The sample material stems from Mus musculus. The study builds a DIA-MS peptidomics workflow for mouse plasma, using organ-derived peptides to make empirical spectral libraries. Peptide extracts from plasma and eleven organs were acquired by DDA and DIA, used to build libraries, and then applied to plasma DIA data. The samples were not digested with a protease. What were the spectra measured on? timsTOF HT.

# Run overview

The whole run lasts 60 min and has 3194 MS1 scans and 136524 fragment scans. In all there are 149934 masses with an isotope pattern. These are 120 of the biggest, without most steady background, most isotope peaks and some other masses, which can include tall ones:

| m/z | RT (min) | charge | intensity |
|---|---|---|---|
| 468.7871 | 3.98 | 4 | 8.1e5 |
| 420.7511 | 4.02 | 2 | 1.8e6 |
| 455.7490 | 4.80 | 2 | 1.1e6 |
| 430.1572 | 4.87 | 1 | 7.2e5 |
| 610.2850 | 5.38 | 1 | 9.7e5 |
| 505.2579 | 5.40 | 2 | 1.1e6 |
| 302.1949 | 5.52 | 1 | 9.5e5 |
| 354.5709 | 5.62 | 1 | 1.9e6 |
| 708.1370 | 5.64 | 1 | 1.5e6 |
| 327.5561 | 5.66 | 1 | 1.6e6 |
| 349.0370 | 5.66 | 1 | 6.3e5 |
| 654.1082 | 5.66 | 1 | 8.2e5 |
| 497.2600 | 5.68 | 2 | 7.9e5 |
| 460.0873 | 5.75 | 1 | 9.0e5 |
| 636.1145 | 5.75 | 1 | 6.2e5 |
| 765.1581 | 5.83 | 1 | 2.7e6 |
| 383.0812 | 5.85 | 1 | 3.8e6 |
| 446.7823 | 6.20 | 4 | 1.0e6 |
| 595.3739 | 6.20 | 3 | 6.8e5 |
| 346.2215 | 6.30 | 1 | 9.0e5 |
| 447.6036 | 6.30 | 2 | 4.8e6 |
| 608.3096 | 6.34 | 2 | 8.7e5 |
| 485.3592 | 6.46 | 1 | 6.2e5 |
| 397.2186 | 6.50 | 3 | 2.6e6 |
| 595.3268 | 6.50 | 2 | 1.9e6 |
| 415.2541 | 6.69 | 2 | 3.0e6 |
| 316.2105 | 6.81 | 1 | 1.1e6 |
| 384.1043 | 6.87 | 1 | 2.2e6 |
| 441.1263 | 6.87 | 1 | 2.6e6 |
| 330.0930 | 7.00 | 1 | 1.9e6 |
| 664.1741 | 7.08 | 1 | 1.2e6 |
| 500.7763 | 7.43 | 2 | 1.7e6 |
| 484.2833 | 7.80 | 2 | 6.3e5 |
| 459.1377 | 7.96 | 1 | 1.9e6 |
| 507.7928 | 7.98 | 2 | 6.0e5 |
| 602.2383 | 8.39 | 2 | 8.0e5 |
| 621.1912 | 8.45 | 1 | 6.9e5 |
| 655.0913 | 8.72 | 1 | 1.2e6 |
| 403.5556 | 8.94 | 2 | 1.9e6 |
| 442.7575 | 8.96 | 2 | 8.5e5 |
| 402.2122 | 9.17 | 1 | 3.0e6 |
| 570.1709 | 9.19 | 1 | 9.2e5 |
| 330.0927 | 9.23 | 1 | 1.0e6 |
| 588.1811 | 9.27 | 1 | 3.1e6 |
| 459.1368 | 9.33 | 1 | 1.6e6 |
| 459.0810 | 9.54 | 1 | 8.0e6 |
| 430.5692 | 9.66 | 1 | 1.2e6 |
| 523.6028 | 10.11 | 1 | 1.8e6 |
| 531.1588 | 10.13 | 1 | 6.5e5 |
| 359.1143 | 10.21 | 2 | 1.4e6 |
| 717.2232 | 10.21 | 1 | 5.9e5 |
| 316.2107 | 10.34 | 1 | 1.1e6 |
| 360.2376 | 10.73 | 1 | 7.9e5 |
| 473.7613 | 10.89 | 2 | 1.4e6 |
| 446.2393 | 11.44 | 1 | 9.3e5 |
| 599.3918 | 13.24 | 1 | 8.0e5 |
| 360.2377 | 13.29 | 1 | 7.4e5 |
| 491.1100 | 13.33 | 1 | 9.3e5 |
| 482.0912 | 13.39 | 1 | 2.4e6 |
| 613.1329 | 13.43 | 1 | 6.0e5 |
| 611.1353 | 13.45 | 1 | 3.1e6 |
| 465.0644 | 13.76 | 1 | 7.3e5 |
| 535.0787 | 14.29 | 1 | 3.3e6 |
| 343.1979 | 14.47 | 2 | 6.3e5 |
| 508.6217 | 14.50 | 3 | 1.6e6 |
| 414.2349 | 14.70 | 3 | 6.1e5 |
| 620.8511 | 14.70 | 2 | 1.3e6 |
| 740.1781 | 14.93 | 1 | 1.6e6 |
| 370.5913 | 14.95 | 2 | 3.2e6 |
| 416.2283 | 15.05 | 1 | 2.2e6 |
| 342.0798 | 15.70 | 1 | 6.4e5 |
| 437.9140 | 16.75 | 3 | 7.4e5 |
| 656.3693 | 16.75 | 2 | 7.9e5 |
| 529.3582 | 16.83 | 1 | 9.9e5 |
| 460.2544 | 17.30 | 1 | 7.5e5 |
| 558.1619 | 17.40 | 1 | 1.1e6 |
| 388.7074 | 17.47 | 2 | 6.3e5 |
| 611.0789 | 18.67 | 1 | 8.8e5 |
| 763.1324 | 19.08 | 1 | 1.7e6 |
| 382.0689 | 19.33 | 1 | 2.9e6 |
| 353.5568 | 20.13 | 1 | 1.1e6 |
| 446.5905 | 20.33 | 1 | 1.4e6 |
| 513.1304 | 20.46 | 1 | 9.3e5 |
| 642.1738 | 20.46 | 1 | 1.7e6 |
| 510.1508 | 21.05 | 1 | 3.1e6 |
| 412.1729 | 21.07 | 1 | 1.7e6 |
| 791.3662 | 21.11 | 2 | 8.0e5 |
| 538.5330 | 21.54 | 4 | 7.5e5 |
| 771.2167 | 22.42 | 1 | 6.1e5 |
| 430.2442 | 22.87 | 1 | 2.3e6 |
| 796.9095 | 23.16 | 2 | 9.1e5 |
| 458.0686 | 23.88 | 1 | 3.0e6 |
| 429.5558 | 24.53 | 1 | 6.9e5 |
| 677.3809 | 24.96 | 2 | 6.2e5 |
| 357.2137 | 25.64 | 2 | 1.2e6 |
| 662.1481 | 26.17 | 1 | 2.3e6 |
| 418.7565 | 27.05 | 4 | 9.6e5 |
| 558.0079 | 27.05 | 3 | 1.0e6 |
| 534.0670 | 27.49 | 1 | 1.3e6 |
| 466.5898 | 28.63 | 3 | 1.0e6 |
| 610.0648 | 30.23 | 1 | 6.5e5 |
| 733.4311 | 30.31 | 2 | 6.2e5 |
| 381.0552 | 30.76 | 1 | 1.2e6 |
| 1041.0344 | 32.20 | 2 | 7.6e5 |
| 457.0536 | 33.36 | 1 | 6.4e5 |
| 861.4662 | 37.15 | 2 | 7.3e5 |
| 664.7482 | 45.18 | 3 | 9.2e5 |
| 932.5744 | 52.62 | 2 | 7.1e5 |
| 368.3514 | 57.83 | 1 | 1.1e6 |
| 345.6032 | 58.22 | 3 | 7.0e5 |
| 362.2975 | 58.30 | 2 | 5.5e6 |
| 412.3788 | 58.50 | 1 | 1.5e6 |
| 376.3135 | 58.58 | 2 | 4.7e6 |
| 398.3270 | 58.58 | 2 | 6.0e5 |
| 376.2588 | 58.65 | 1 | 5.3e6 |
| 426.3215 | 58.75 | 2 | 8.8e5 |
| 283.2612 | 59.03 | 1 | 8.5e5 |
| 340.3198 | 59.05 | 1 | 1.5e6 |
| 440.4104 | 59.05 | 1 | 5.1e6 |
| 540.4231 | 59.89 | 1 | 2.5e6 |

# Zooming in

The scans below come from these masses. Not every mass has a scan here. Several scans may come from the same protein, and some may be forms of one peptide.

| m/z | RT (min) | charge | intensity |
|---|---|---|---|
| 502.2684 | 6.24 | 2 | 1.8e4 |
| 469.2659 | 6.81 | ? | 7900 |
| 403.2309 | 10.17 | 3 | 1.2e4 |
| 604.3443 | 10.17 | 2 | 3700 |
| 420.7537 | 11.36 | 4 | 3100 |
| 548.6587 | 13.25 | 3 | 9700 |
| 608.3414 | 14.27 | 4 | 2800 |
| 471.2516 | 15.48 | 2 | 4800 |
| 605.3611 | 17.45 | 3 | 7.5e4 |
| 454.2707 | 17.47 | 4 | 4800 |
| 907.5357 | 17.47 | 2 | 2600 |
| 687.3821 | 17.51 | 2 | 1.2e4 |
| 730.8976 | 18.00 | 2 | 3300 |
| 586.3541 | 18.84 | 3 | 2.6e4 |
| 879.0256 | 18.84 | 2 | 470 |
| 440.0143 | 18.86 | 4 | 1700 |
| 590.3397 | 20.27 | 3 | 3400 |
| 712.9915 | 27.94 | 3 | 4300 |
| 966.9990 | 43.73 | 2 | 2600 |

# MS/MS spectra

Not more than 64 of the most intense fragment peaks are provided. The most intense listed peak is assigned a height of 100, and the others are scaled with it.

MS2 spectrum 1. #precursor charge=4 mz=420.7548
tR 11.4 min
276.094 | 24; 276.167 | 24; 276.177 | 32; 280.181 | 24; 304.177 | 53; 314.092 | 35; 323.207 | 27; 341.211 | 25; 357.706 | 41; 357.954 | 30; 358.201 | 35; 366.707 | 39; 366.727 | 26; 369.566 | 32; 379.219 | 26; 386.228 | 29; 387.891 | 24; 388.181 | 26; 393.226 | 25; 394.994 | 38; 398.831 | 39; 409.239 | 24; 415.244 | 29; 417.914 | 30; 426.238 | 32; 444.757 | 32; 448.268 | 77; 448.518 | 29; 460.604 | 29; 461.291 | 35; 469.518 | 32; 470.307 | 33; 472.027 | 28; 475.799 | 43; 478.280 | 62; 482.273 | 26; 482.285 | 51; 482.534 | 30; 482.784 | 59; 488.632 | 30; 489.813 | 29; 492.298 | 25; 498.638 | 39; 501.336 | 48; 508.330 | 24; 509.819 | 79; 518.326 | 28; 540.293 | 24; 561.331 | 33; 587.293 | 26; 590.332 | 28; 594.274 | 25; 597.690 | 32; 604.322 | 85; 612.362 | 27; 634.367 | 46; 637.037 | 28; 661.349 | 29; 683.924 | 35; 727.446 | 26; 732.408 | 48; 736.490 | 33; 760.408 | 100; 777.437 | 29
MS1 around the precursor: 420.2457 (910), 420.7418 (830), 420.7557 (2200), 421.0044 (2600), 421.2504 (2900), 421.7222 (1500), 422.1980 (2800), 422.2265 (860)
Marked peaks:
y(5): 501.336
b(2): 304.177
b(5): 604.322
b(6): 661.349
b(7): 760.408
b(8)++: 444.757
b(10)++: 590.332
b(3)-NH3: 415.244
b(5)-NH3: 587.293
a(2): 276.177
Sequences that fit: {"RFKGDGVKYKAKLIG": "fairly high, 90%"}
Source protein: Disabled homolog 2 (Dab2, P98078)

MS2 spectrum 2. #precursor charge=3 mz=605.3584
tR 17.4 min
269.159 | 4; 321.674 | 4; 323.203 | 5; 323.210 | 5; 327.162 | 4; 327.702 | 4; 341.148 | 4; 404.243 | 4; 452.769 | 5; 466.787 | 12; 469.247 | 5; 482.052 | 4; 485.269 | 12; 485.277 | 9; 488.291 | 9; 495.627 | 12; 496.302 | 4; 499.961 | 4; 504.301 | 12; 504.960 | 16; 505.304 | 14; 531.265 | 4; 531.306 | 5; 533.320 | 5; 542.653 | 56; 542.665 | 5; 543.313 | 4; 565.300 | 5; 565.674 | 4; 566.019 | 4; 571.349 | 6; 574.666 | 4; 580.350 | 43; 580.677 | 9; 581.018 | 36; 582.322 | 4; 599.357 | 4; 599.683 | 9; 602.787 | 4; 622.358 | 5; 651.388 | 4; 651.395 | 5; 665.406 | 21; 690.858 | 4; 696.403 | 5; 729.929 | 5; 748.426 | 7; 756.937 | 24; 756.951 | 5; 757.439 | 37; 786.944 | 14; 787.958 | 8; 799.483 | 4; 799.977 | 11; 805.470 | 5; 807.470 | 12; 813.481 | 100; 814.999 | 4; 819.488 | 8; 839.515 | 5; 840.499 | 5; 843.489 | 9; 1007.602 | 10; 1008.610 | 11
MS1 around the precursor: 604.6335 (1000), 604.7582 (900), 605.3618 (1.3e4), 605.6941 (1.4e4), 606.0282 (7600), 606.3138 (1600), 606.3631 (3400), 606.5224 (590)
Marked peaks:
y(8): 839.515
y(10): 1007.602
y(10)++: 504.301
y(13)++: 665.406
y(14)++: 729.929
y(15)++: 786.944
y(16)++: 843.489
b(4): 485.269
b(5): 582.322
b(7): 807.470
b(7)++: 404.243
b(8)++: 452.769
b(9)++: 488.291
b(14)++: 756.937
b(15)++: 813.481
b(5)-NH3: 565.300
b(14)-NH3++: 748.426
precursor-H2O+++: 599.357
precursor-NH3+++: 599.683
internal PPK: 323.210
internal NEP: 341.148
internal PRQGVL: 651.395
b(14)++ iso1: 757.439
y(10) iso1: 1008.610
Sequences that fit: {"KINEPPKPAPRQGVLLG": "high, 99%"}
Source protein: Disabled homolog 2 (Dab2, P98078)

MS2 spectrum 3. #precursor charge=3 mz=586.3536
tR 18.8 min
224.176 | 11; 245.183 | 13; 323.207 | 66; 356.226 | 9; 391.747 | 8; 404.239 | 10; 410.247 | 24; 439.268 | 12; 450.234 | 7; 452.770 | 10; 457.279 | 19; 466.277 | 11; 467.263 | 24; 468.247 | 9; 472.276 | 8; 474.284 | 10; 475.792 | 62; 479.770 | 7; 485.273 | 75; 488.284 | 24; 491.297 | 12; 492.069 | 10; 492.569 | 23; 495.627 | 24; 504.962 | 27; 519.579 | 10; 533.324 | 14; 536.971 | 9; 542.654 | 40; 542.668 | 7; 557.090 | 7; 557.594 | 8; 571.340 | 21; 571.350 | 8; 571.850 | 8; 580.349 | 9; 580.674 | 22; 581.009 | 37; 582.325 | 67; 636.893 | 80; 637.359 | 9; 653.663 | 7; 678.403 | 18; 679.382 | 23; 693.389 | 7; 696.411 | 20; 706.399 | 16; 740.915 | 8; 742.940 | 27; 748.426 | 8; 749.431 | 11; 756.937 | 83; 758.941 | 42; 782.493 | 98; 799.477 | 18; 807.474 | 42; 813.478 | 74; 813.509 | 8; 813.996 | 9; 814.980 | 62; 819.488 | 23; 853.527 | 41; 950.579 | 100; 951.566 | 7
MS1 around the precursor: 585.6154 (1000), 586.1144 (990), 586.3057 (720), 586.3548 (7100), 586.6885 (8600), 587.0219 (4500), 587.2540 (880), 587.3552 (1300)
Relative to scan 2, the neutral mass is about 57.01 Da lighter. Recurring here: that scan's b(4), b(5), b(7), b(7)++, b(8)++, b(9)++, b(14)++ and b(15)++. Shifted by that mass, divided by the ion's charge: scan 2's y(8) to 782.493 (y(7) here), y(10) to 950.579 (y(9) here), y(10)++ to 475.792 (y(9)++ here), y(13)++ to 636.893 (y(12)++ here), y(16)++ to 814.980 (y(15)++ here).
Marked peaks:
y(2): 245.183
y(7): 782.493
y(7)++: 391.747
y(8): 853.527
y(9): 950.579
y(9)++: 475.792
y(12)++: 636.893
y(15)++: 814.980
b(3): 356.226
b(4): 485.273
b(5): 582.325
b(6): 679.382
b(7): 807.474
b(7)++: 404.239
b(8)++: 452.770
b(9)++: 488.284
b(14)++: 756.937
b(15)++: 813.478
y(14)-H2O++: 749.431
b(2)-H2O: 224.176
b(4)-H2O: 467.263
b(4)-NH3: 468.247
b(9)-NH3++: 479.770
b(14)-NH3++: 748.426
a(4): 457.279
precursor-H2O+++: 580.349
precursor-NH3+++: 580.674
internal PPK: 323.207
internal PPKPA: 491.297
precursor-NH3+++ iso1: 581.009
Sequences that fit: {"KINEPPKPAPRQGVLL": "high, 99%"}
Source protein: Disabled homolog 2 (Dab2, P98078)

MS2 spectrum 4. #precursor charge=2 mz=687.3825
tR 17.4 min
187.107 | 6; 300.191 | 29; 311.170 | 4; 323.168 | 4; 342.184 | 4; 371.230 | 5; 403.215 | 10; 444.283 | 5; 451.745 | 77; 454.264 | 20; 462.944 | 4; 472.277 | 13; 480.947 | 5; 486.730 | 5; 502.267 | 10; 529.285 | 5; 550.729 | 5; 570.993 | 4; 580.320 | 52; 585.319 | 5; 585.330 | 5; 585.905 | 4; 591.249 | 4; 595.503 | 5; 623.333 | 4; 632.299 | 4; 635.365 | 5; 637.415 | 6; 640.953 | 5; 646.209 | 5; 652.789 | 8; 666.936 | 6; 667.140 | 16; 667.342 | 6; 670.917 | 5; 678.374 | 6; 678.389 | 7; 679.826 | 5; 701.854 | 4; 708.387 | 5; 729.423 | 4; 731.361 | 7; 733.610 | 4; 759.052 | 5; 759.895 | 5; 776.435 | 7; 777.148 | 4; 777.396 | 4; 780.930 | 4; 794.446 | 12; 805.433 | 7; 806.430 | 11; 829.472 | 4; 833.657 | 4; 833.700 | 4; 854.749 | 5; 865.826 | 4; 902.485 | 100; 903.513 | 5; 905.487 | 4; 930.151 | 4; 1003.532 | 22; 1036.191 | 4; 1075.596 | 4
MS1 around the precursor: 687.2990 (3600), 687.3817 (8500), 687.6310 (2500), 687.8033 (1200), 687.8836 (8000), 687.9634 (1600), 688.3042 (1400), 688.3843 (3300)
Marked peaks:
y(5): 580.320
y(6): 708.387
y(7): 805.433
y(7)++: 403.215
y(8): 902.485
y(8)++: 451.745
y(9): 1003.532
y(9)++: 502.267
b(2): 187.107
b(3): 300.191
b(4): 371.230
b(5): 472.277
b(8): 794.446
y(10)-NH3++: 529.285
y(11)-H2O++: 585.330
b(5)-H2O: 454.264
b(8)-H2O: 776.435
a(5): 444.283
precursor-H2O++: 678.374
Sequences that fit: {"SVLATPPQPPPRN": "high, 99%"}
Source protein: Disabled homolog 2 (Dab2, P98078)

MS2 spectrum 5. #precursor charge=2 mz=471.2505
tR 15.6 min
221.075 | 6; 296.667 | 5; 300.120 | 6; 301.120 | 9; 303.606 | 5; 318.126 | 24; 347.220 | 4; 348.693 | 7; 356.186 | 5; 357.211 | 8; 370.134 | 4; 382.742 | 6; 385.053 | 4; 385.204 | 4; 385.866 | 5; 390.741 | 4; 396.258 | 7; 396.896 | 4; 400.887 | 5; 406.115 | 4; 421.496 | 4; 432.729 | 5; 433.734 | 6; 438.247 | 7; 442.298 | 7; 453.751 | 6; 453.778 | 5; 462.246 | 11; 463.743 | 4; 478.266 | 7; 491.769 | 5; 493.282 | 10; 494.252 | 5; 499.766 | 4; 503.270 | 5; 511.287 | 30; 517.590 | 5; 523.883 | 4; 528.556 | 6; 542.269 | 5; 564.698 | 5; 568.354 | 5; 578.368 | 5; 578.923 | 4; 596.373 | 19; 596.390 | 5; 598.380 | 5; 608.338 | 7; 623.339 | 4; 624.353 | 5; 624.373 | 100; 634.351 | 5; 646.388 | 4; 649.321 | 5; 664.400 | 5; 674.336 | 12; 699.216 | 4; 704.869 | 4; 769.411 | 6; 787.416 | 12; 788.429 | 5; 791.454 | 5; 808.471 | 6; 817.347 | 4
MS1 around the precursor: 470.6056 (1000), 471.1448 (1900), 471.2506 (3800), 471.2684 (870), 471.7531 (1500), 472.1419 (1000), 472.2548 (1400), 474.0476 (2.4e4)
Marked peaks:
y(2): 221.075
y(3): 318.126
y(6): 674.336
y(7): 787.416
b(4): 396.258
b(5): 511.287
b(6): 624.373
b(8): 808.471
y(3)-H2O: 300.120
y(7)-H2O: 769.411
y(7)-H2O++: 385.204
y(8)-H2O++: 433.734
b(5)-H2O: 493.282
b(5)-NH3: 494.252
a(6): 596.373
precursor-H2O++: 462.246
internal LKD: 357.211
internal PLKDIP: 664.400
Sequences that fit: {"GPLKDIPSD": "high, 98%"}
Source protein: Disabled homolog 2 (Dab2, P98078)

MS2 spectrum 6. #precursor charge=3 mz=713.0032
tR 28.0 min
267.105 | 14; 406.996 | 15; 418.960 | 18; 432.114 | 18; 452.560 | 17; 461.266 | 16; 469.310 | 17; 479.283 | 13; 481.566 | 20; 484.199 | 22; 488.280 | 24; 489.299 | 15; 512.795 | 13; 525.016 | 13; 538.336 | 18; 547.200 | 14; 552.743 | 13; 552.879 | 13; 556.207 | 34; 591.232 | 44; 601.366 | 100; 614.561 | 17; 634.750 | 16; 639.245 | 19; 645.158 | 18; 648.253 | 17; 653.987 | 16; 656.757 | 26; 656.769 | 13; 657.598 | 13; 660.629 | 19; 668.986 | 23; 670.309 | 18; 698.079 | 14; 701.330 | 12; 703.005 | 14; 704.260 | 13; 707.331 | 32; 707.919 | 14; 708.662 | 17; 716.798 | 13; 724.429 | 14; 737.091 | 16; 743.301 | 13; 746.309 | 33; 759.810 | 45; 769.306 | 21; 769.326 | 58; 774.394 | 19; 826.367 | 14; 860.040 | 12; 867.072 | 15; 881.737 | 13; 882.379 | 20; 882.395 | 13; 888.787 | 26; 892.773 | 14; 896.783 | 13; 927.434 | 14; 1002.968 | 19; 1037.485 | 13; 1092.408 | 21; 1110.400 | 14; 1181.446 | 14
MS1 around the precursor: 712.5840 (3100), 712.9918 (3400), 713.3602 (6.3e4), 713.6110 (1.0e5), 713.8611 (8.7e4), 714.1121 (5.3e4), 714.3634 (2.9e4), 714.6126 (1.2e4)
Marked peaks:
y(4): 488.280
y(5): 601.366
b(2): 267.105
b(9): 1110.400
b(10): 1181.446
b(10)++: 591.232
b(11)++: 648.253
b(15)++: 882.379
b(17)++: 1002.968
y(16)-NH3++: 927.434
b(9)-H2O: 1092.408
b(11)-H2O++: 639.245
b(13)-H2O++: 759.810
precursor-NH3+++: 707.331
internal LLNK: 469.310
Sequences that fit: {"EHVDHDDFDANQLLNKIN": "fairly high, 90%"}
Source protein: Disabled homolog 2 (Dab2, P98078)

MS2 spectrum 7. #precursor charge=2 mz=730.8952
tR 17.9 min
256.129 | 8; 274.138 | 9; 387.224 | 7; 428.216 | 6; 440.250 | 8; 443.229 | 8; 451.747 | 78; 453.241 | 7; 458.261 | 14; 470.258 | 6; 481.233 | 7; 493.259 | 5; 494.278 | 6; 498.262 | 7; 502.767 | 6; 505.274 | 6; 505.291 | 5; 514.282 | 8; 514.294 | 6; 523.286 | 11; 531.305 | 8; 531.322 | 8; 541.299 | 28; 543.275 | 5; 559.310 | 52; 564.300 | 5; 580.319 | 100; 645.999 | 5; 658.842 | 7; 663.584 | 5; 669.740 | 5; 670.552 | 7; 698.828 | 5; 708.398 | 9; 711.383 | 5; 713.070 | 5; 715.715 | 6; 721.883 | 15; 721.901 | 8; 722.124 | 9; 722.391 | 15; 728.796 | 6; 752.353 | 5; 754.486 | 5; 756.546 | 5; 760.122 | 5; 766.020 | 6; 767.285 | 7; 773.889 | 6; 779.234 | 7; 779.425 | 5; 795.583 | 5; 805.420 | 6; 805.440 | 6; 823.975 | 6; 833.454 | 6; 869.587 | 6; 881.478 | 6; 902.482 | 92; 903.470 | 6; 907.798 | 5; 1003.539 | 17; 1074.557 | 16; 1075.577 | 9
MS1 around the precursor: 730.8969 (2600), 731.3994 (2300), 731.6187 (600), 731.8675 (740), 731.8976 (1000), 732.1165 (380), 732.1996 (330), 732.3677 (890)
Against scan 4, the neutral mass is about 87.03 Da heavier. The peaks in common include scan 4's y(5), y(7), y(8), y(8)++ and y(9). Shifted by that mass: scan 4's b(2) to 274.138 (b(3) here), b(3) to 387.224 (b(4) here), b(4) to 458.261 (b(5) here), b(5) to 559.310 (b(6) here), b(8) to 881.478 (b(9) here).
Marked peaks:
y(5): 580.319
y(7): 805.440
y(8): 902.482
y(8)++: 451.747
y(9): 1003.539
y(10): 1074.557
b(3): 274.138
b(4): 387.224
b(5): 458.261
b(6): 559.310
b(9): 881.478
b(11): 1075.577
y(8)-NH3++: 443.229
y(9)-H2O++: 493.259
b(3)-H2O: 256.129
b(5)-H2O: 440.250
b(6)-H2O: 541.299
precursor-H2O++: 721.883
precursor-NH3++: 722.391
Sequences that fit: {"SSVLATPPQPPPRN": "high, 99%"}
Source protein: Disabled homolog 2 (Dab2, P98078)

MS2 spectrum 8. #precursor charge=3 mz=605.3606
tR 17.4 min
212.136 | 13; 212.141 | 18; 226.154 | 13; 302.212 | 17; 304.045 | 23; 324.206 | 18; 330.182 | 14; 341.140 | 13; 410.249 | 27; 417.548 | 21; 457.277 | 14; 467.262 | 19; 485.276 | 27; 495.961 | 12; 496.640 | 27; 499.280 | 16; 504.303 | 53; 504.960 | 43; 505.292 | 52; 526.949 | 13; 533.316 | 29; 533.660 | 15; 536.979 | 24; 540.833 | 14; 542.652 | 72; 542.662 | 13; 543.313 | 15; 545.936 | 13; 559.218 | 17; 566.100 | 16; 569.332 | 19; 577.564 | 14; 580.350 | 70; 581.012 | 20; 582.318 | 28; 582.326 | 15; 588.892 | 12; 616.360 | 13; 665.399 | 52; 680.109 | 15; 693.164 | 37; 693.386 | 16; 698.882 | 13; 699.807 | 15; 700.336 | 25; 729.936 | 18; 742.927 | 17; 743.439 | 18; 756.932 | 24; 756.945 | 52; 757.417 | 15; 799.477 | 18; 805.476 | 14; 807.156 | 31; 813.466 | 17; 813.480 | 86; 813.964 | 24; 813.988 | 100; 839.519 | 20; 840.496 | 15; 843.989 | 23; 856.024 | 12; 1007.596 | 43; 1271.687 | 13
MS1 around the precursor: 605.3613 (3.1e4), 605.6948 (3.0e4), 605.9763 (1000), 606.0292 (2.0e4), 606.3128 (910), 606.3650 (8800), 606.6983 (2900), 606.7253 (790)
The same precursor as scan 2 and at about the same time. Recurring here: scan 2's b(5), b(14)++, b(15)++, y(8), y(10), y(10)++, y(13)++ and y(14)++.
Marked peaks:
y(3): 302.212
y(8): 839.519
y(10): 1007.596
y(10)++: 504.303
y(13)++: 665.399
y(14)++: 729.936
b(4): 485.276
b(5): 582.326
b(14)++: 756.932
b(15)++: 813.480
y(6)-NH3: 569.332
b(4)-H2O: 467.262
b(13)-NH3++: 698.882
a(4): 457.277
b(15)++ iso1: 813.988
Sequences that fit: {"KINEPPKPAPRQGVLLG": "fairly high, 90%"}
Source protein: Disabled homolog 2 (Dab2, P98078)

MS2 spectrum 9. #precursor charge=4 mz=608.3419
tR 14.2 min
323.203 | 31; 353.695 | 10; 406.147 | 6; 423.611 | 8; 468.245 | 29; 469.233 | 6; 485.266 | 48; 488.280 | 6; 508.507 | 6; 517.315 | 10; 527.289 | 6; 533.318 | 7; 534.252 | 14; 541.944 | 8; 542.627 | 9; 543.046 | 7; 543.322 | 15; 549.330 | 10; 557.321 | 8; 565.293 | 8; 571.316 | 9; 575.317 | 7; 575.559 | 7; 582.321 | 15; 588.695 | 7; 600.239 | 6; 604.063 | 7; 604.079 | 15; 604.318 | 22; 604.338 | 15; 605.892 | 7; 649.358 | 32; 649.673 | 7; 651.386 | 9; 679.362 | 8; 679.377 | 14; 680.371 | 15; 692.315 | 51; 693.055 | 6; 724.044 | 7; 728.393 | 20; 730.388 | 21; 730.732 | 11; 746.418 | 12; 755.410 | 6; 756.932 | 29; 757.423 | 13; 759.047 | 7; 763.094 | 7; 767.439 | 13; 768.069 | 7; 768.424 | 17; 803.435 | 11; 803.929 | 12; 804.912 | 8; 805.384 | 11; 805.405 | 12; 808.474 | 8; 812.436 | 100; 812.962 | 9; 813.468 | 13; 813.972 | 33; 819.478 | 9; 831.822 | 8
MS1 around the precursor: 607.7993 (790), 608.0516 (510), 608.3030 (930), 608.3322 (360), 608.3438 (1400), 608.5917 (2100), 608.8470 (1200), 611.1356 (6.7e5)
Compared with scan 8, the neutral mass is about 616.28 Da heavier. The peaks in common include that scan's b(4), b(5), b(14)++ and b(15)++. Moved by the same mass, divided by the ion's charge: scan 8's y(10)++ to 812.436 (y(16)++ here).
Marked peaks:
y(4): 406.147
y(5): 534.252
y(7): 692.315
y(8): 805.405
y(14)++: 728.393
y(16)++: 812.436
y(19)+++: 649.358
y(21)+++: 730.388
y(22)+++: 768.069
b(4): 485.266
b(5): 582.321
b(6): 679.377
b(9)++: 488.280
b(14)++: 756.932
b(15)++: 813.468
y(15)-NH3++: 755.410
y(16)-H2O++: 803.435
y(16)-NH3++: 803.929
b(4)-NH3: 468.245
b(5)-NH3: 565.293
precursor-NH3++++: 604.079
internal PPK: 323.203
internal PRQGVL: 651.386
Sequences that fit: {"KINEPPKPAPRQGVLLGTKSADN": "fairly high, 90%"}
Source protein: Disabled homolog 2 (Dab2, P98078)

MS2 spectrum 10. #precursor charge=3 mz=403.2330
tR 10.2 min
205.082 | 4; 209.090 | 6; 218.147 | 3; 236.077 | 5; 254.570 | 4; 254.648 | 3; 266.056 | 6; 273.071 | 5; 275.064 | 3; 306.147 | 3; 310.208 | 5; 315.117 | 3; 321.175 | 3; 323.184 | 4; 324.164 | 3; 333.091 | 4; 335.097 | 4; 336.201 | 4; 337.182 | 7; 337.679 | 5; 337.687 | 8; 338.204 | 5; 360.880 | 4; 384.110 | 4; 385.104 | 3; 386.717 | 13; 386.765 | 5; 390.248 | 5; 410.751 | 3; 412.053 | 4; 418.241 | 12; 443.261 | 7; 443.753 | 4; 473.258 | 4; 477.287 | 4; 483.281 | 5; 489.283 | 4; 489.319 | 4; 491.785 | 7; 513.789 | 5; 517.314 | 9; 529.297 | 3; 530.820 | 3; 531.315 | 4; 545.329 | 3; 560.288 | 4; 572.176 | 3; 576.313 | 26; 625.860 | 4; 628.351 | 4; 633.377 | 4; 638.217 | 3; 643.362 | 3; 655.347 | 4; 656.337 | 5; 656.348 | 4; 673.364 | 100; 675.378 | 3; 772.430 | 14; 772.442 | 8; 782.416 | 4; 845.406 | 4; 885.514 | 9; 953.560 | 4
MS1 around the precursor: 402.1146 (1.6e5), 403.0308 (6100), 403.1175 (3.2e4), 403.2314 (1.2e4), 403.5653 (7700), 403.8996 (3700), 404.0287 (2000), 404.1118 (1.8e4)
Marked peaks:
y(2): 205.082
y(4): 489.283
y(5): 576.313
y(6): 673.364
y(6)++: 337.182
y(7): 772.430
y(7)++: 386.717
y(8): 885.514
y(8)++: 443.261
y(9)++: 491.785
b(10)++: 530.820
y(6)-H2O: 655.347
y(6)-NH3: 656.337
y(9)-NH3++: 483.281
y(10)-H2O++: 531.315
b(2)-NH3: 209.090
b(3)-NH3: 306.147
b(4)-H2O: 418.241
b(5)-H2O: 517.314
Sequences that fit: {"QPPLVPSRKGE": "high, 99%"}
Source protein: Disabled homolog 2 (Dab2, P98078)

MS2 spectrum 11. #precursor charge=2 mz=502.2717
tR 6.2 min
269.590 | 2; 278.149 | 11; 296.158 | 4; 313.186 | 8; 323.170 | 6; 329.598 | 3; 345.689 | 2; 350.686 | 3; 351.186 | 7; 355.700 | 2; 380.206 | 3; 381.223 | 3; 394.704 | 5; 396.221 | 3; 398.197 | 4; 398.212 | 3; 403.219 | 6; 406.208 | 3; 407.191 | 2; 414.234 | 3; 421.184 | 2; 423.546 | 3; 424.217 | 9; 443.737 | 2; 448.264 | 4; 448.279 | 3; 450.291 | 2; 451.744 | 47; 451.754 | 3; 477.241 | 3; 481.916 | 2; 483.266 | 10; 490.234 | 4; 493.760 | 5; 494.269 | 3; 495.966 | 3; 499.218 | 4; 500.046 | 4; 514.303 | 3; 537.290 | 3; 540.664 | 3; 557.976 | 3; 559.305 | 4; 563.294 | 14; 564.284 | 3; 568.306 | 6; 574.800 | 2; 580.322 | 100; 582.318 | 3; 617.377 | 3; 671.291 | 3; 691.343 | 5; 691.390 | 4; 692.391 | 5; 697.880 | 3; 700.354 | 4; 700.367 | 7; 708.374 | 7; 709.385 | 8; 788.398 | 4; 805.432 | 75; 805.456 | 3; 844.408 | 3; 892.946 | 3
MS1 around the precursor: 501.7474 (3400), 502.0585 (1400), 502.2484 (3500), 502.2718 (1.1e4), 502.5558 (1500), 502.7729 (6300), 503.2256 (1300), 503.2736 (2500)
Against scan 4, the neutral mass is about 370.22 Da lighter. Recurring here: that scan's y(5), y(6), y(7), y(7)++ and y(8)++. Shifted by that mass: scan 4's b(8) to 424.217 (b(4) here).
Marked peaks:
y(4): 483.266
y(5): 580.322
y(6): 708.374
y(7): 805.432
y(7)++: 403.219
y(8)++: 451.744
b(3): 296.158
b(4): 424.217
y(5)-NH3: 563.294
y(6)-NH3: 691.343
y(7)-NH3: 788.398
y(7)-NH3++: 394.704
b(3)-H2O: 278.149
b(4)-H2O: 406.208
b(4)-NH3: 407.191
a(4): 396.221
precursor-NH3++: 493.760
internal PPQ: 323.170
internal PPPR: 448.264
Sequences that fit: {"TPPQPPPRN": "high, 99%"}
Source protein: Disabled homolog 2 (Dab2, P98078)

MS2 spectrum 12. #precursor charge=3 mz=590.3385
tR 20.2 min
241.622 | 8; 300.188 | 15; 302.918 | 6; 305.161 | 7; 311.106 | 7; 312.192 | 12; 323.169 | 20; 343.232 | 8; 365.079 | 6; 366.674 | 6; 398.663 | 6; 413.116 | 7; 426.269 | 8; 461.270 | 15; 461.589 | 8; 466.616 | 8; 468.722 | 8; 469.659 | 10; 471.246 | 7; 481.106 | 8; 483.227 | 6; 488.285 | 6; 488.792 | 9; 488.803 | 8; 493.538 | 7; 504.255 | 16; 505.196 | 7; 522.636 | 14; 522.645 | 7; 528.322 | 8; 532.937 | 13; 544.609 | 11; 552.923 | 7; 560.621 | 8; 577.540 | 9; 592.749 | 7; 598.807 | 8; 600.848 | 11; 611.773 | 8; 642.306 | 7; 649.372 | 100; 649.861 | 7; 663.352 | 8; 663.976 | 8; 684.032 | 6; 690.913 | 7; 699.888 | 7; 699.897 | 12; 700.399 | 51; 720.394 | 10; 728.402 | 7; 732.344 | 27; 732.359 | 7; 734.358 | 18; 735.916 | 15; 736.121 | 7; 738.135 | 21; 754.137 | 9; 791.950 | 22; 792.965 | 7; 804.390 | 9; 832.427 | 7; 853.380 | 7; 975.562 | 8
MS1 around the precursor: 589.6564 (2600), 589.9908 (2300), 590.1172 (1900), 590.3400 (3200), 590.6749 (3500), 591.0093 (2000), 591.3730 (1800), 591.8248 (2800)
Compared with scan 4, this peptide measures about 395.24 Da heavier. The peaks in common include that scan's b(3). Shifted by that mass, divided by the ion's charge: scan 4's y(5) to 975.562 (y(9) here), y(7)++ to 600.848 (y(11)++ here), y(8)++ to 649.372 (y(12)++ here), y(9)++ to 699.897 (y(13)++ here).
Marked peaks:
y(5): 528.322
y(9): 975.562
y(9)++: 488.285
y(11)++: 600.848
y(12)++: 649.372
y(13)++: 699.897
y(15)++: 791.950
b(3): 300.188
internal PPQ: 323.169
Sequences that fit: {"SVLATPPQPPPRNGPLK": "fairly high, 90%"}
Source protein: Disabled homolog 2 (Dab2, P98078)

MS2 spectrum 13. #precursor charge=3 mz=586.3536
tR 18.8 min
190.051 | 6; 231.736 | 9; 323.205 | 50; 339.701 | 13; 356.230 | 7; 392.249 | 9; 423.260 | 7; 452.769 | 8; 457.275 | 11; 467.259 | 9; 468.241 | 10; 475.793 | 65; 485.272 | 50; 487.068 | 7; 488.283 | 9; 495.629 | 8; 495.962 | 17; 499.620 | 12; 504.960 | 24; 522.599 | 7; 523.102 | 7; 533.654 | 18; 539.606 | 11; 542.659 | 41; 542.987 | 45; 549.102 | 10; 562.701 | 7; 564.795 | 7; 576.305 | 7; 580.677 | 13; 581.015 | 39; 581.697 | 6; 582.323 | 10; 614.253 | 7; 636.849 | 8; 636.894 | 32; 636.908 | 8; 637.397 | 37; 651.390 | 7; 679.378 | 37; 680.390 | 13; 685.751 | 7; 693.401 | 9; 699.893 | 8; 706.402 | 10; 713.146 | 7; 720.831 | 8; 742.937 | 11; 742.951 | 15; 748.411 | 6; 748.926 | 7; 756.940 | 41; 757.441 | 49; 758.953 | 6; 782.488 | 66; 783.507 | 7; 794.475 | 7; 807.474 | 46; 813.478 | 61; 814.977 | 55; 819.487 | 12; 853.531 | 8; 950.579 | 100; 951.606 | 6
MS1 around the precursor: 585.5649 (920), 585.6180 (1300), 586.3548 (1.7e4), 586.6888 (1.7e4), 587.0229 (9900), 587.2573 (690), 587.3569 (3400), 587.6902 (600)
The same precursor as scan 3 and at about the same time. Recurring here: scan 3's b(14)++, b(15)++, y(7), y(8), y(9), y(9)++, y(12)++ and y(15)++.
Marked peaks:
y(7): 782.488
y(8): 853.531
y(9): 950.579
y(9)++: 475.793
y(12)++: 636.894
y(15)++: 814.977
b(3): 356.230
b(4): 485.272
b(5): 582.323
b(6): 679.378
b(7): 807.474
b(8)++: 452.769
b(9)++: 488.283
b(14)++: 756.940
b(15)++: 813.478
b(4)-H2O: 467.259
b(4)-NH3: 468.241
a(4): 457.275
precursor-NH3+++: 580.677
internal PPK: 323.205
internal PRQGVL: 651.390
y(12)++ iso1: 637.397
b(14)++ iso1: 757.441
Sequences that fit: {"KINEPPKPAPRQGVLL": "high, 99%"}
Source protein: Disabled homolog 2 (Dab2, P98078)

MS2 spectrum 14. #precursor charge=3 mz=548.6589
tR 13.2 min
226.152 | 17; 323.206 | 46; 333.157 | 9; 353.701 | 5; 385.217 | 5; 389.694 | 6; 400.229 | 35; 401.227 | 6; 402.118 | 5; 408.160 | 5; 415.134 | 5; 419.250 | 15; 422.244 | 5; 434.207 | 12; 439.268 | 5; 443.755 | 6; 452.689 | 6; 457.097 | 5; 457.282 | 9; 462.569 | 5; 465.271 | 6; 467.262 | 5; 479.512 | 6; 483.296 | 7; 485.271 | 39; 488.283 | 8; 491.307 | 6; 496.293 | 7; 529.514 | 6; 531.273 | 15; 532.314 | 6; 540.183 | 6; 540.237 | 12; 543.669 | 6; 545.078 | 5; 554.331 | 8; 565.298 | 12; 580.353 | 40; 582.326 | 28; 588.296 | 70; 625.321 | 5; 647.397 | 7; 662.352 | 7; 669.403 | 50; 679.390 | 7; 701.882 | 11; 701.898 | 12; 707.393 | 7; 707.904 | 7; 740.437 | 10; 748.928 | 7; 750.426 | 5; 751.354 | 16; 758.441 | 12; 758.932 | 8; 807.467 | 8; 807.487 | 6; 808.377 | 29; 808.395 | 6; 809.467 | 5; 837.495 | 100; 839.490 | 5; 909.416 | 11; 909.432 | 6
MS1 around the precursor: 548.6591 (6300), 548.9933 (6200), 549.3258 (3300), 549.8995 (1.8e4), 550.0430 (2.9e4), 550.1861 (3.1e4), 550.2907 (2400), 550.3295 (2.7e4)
Relative to scan 3, this peptide measures about 113.08 Da lighter. Recurring here: scan 3's b(4), b(5), b(6), b(7) and b(9)++. Shifted by that mass, divided by the ion's charge: that scan's y(7) to 669.403 (y(6) here), y(8) to 740.437 (y(7) here), y(9) to 837.495 (y(8) here), y(9)++ to 419.250 (y(8)++ here), y(12)++ to 580.353 (y(11)++ here).
Marked peaks:
y(6): 669.403
y(7): 740.437
y(8): 837.495
y(8)++: 419.250
y(9)++: 483.296
y(11)++: 580.353
y(13)++: 701.898
y(14)++: 758.441
b(4): 485.271
b(5): 582.326
b(6): 679.390
b(7): 807.467
b(9)++: 488.283
b(13)++: 707.393
b(4)-H2O: 467.262
b(5)-NH3: 565.298
b(6)-NH3: 662.352
b(8)-H2O++: 443.755
a(5): 554.331
internal PK: 226.152
internal PPK: 323.206
internal PKPAPR: 647.397
Sequences that fit: {"KINEPPKPAPRQGVL": "high, 99%"}
Source protein: Disabled homolog 2 (Dab2, P98078)
Probably mixed in: GMTGYGMPRQ (2+, m/z 549.25): y(3) 400.229, y(4) 531.273, y(5) 588.296, y(6) 751.354, y(7) 808.377

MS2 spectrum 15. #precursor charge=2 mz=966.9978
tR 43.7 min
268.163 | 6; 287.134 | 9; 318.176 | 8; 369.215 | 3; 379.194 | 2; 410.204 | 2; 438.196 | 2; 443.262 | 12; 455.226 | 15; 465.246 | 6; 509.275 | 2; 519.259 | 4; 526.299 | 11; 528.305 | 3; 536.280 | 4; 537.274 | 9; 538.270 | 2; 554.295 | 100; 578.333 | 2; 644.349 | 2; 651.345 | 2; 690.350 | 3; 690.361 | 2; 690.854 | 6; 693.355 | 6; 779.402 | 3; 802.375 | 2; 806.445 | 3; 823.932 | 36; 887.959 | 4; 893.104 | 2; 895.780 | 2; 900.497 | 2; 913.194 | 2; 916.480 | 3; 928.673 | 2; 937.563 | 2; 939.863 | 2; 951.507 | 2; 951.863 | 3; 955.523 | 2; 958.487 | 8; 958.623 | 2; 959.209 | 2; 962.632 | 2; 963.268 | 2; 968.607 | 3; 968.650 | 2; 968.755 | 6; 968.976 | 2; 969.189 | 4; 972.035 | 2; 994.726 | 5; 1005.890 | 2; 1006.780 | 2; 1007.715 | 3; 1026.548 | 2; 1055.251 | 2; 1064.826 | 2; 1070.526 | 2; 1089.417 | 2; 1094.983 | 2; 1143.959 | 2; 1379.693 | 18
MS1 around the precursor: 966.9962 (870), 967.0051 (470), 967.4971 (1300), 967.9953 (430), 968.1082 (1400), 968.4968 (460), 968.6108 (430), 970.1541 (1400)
Marked peaks:
y(3): 318.176
y(4): 465.246
y(5): 578.333
y(6): 693.355
y(7): 806.445
y(12): 1379.693
y(12)++: 690.350
y(15)++: 823.932
y(16)++: 887.959
y(17)++: 916.480
b(3): 287.134
b(5): 455.226
b(6): 554.295
b(7): 651.345
b(8): 779.402
b(5)-NH3: 438.196
b(6)-H2O: 536.280
b(6)-NH3: 537.274
a(6): 526.299
precursor-NH3++: 958.487
internal PAV: 268.163
Sequences that fit: {"TGQPAVPQSNFLDLFKGN": "high, 99%"}
Source protein: Disabled homolog 2 (Dab2, P98078)

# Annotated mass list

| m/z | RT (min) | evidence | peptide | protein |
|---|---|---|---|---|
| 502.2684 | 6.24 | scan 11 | TPPQPPPRN | Dab2 |
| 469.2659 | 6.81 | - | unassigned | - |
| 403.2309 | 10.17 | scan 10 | QPPLVPSRKGE | Dab2 |
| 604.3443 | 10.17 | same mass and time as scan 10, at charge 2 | QPPLVPSRKGE | Dab2 |
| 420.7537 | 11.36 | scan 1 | RFKGDGVKYKAKLIG | Dab2 |
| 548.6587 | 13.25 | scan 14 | KINEPPKPAPRQGVL | Dab2 |
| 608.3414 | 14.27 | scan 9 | KINEPPKPAPRQGVLLGTKSADN | Dab2 |
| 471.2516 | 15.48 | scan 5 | GPLKDIPSD | Dab2 |
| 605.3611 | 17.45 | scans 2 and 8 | KINEPPKPAPRQGVLLG | Dab2 |
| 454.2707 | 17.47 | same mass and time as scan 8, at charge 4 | KINEPPKPAPRQGVLLG | Dab2 |
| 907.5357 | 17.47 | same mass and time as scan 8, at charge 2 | KINEPPKPAPRQGVLLG | Dab2 |
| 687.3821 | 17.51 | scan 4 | SVLATPPQPPPRN | Dab2 |
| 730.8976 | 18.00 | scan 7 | SSVLATPPQPPPRN | Dab2 |
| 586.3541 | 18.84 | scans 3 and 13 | KINEPPKPAPRQGVLL | Dab2 |
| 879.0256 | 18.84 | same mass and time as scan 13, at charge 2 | KINEPPKPAPRQGVLL | Dab2 |
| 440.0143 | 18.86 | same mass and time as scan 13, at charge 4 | KINEPPKPAPRQGVLL | Dab2 |
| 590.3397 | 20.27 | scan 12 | SVLATPPQPPPRNGPLK | Dab2 |
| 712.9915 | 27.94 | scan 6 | EHVDHDDFDANQLLNKIN | Dab2 |
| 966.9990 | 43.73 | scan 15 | TGQPAVPQSNFLDLFKGN | Dab2 |

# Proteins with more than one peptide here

- Scans 1, 2, 3, 4, 5, 6, 7, 8, 9, 10, 11, 12, 13, 14 and 15: 13 peptides of Disabled homolog 2 (Dab2, P98078). These scans cover residues 42-56, 470-487, 611-633, 660-670 and 693-730 of its 766 residues.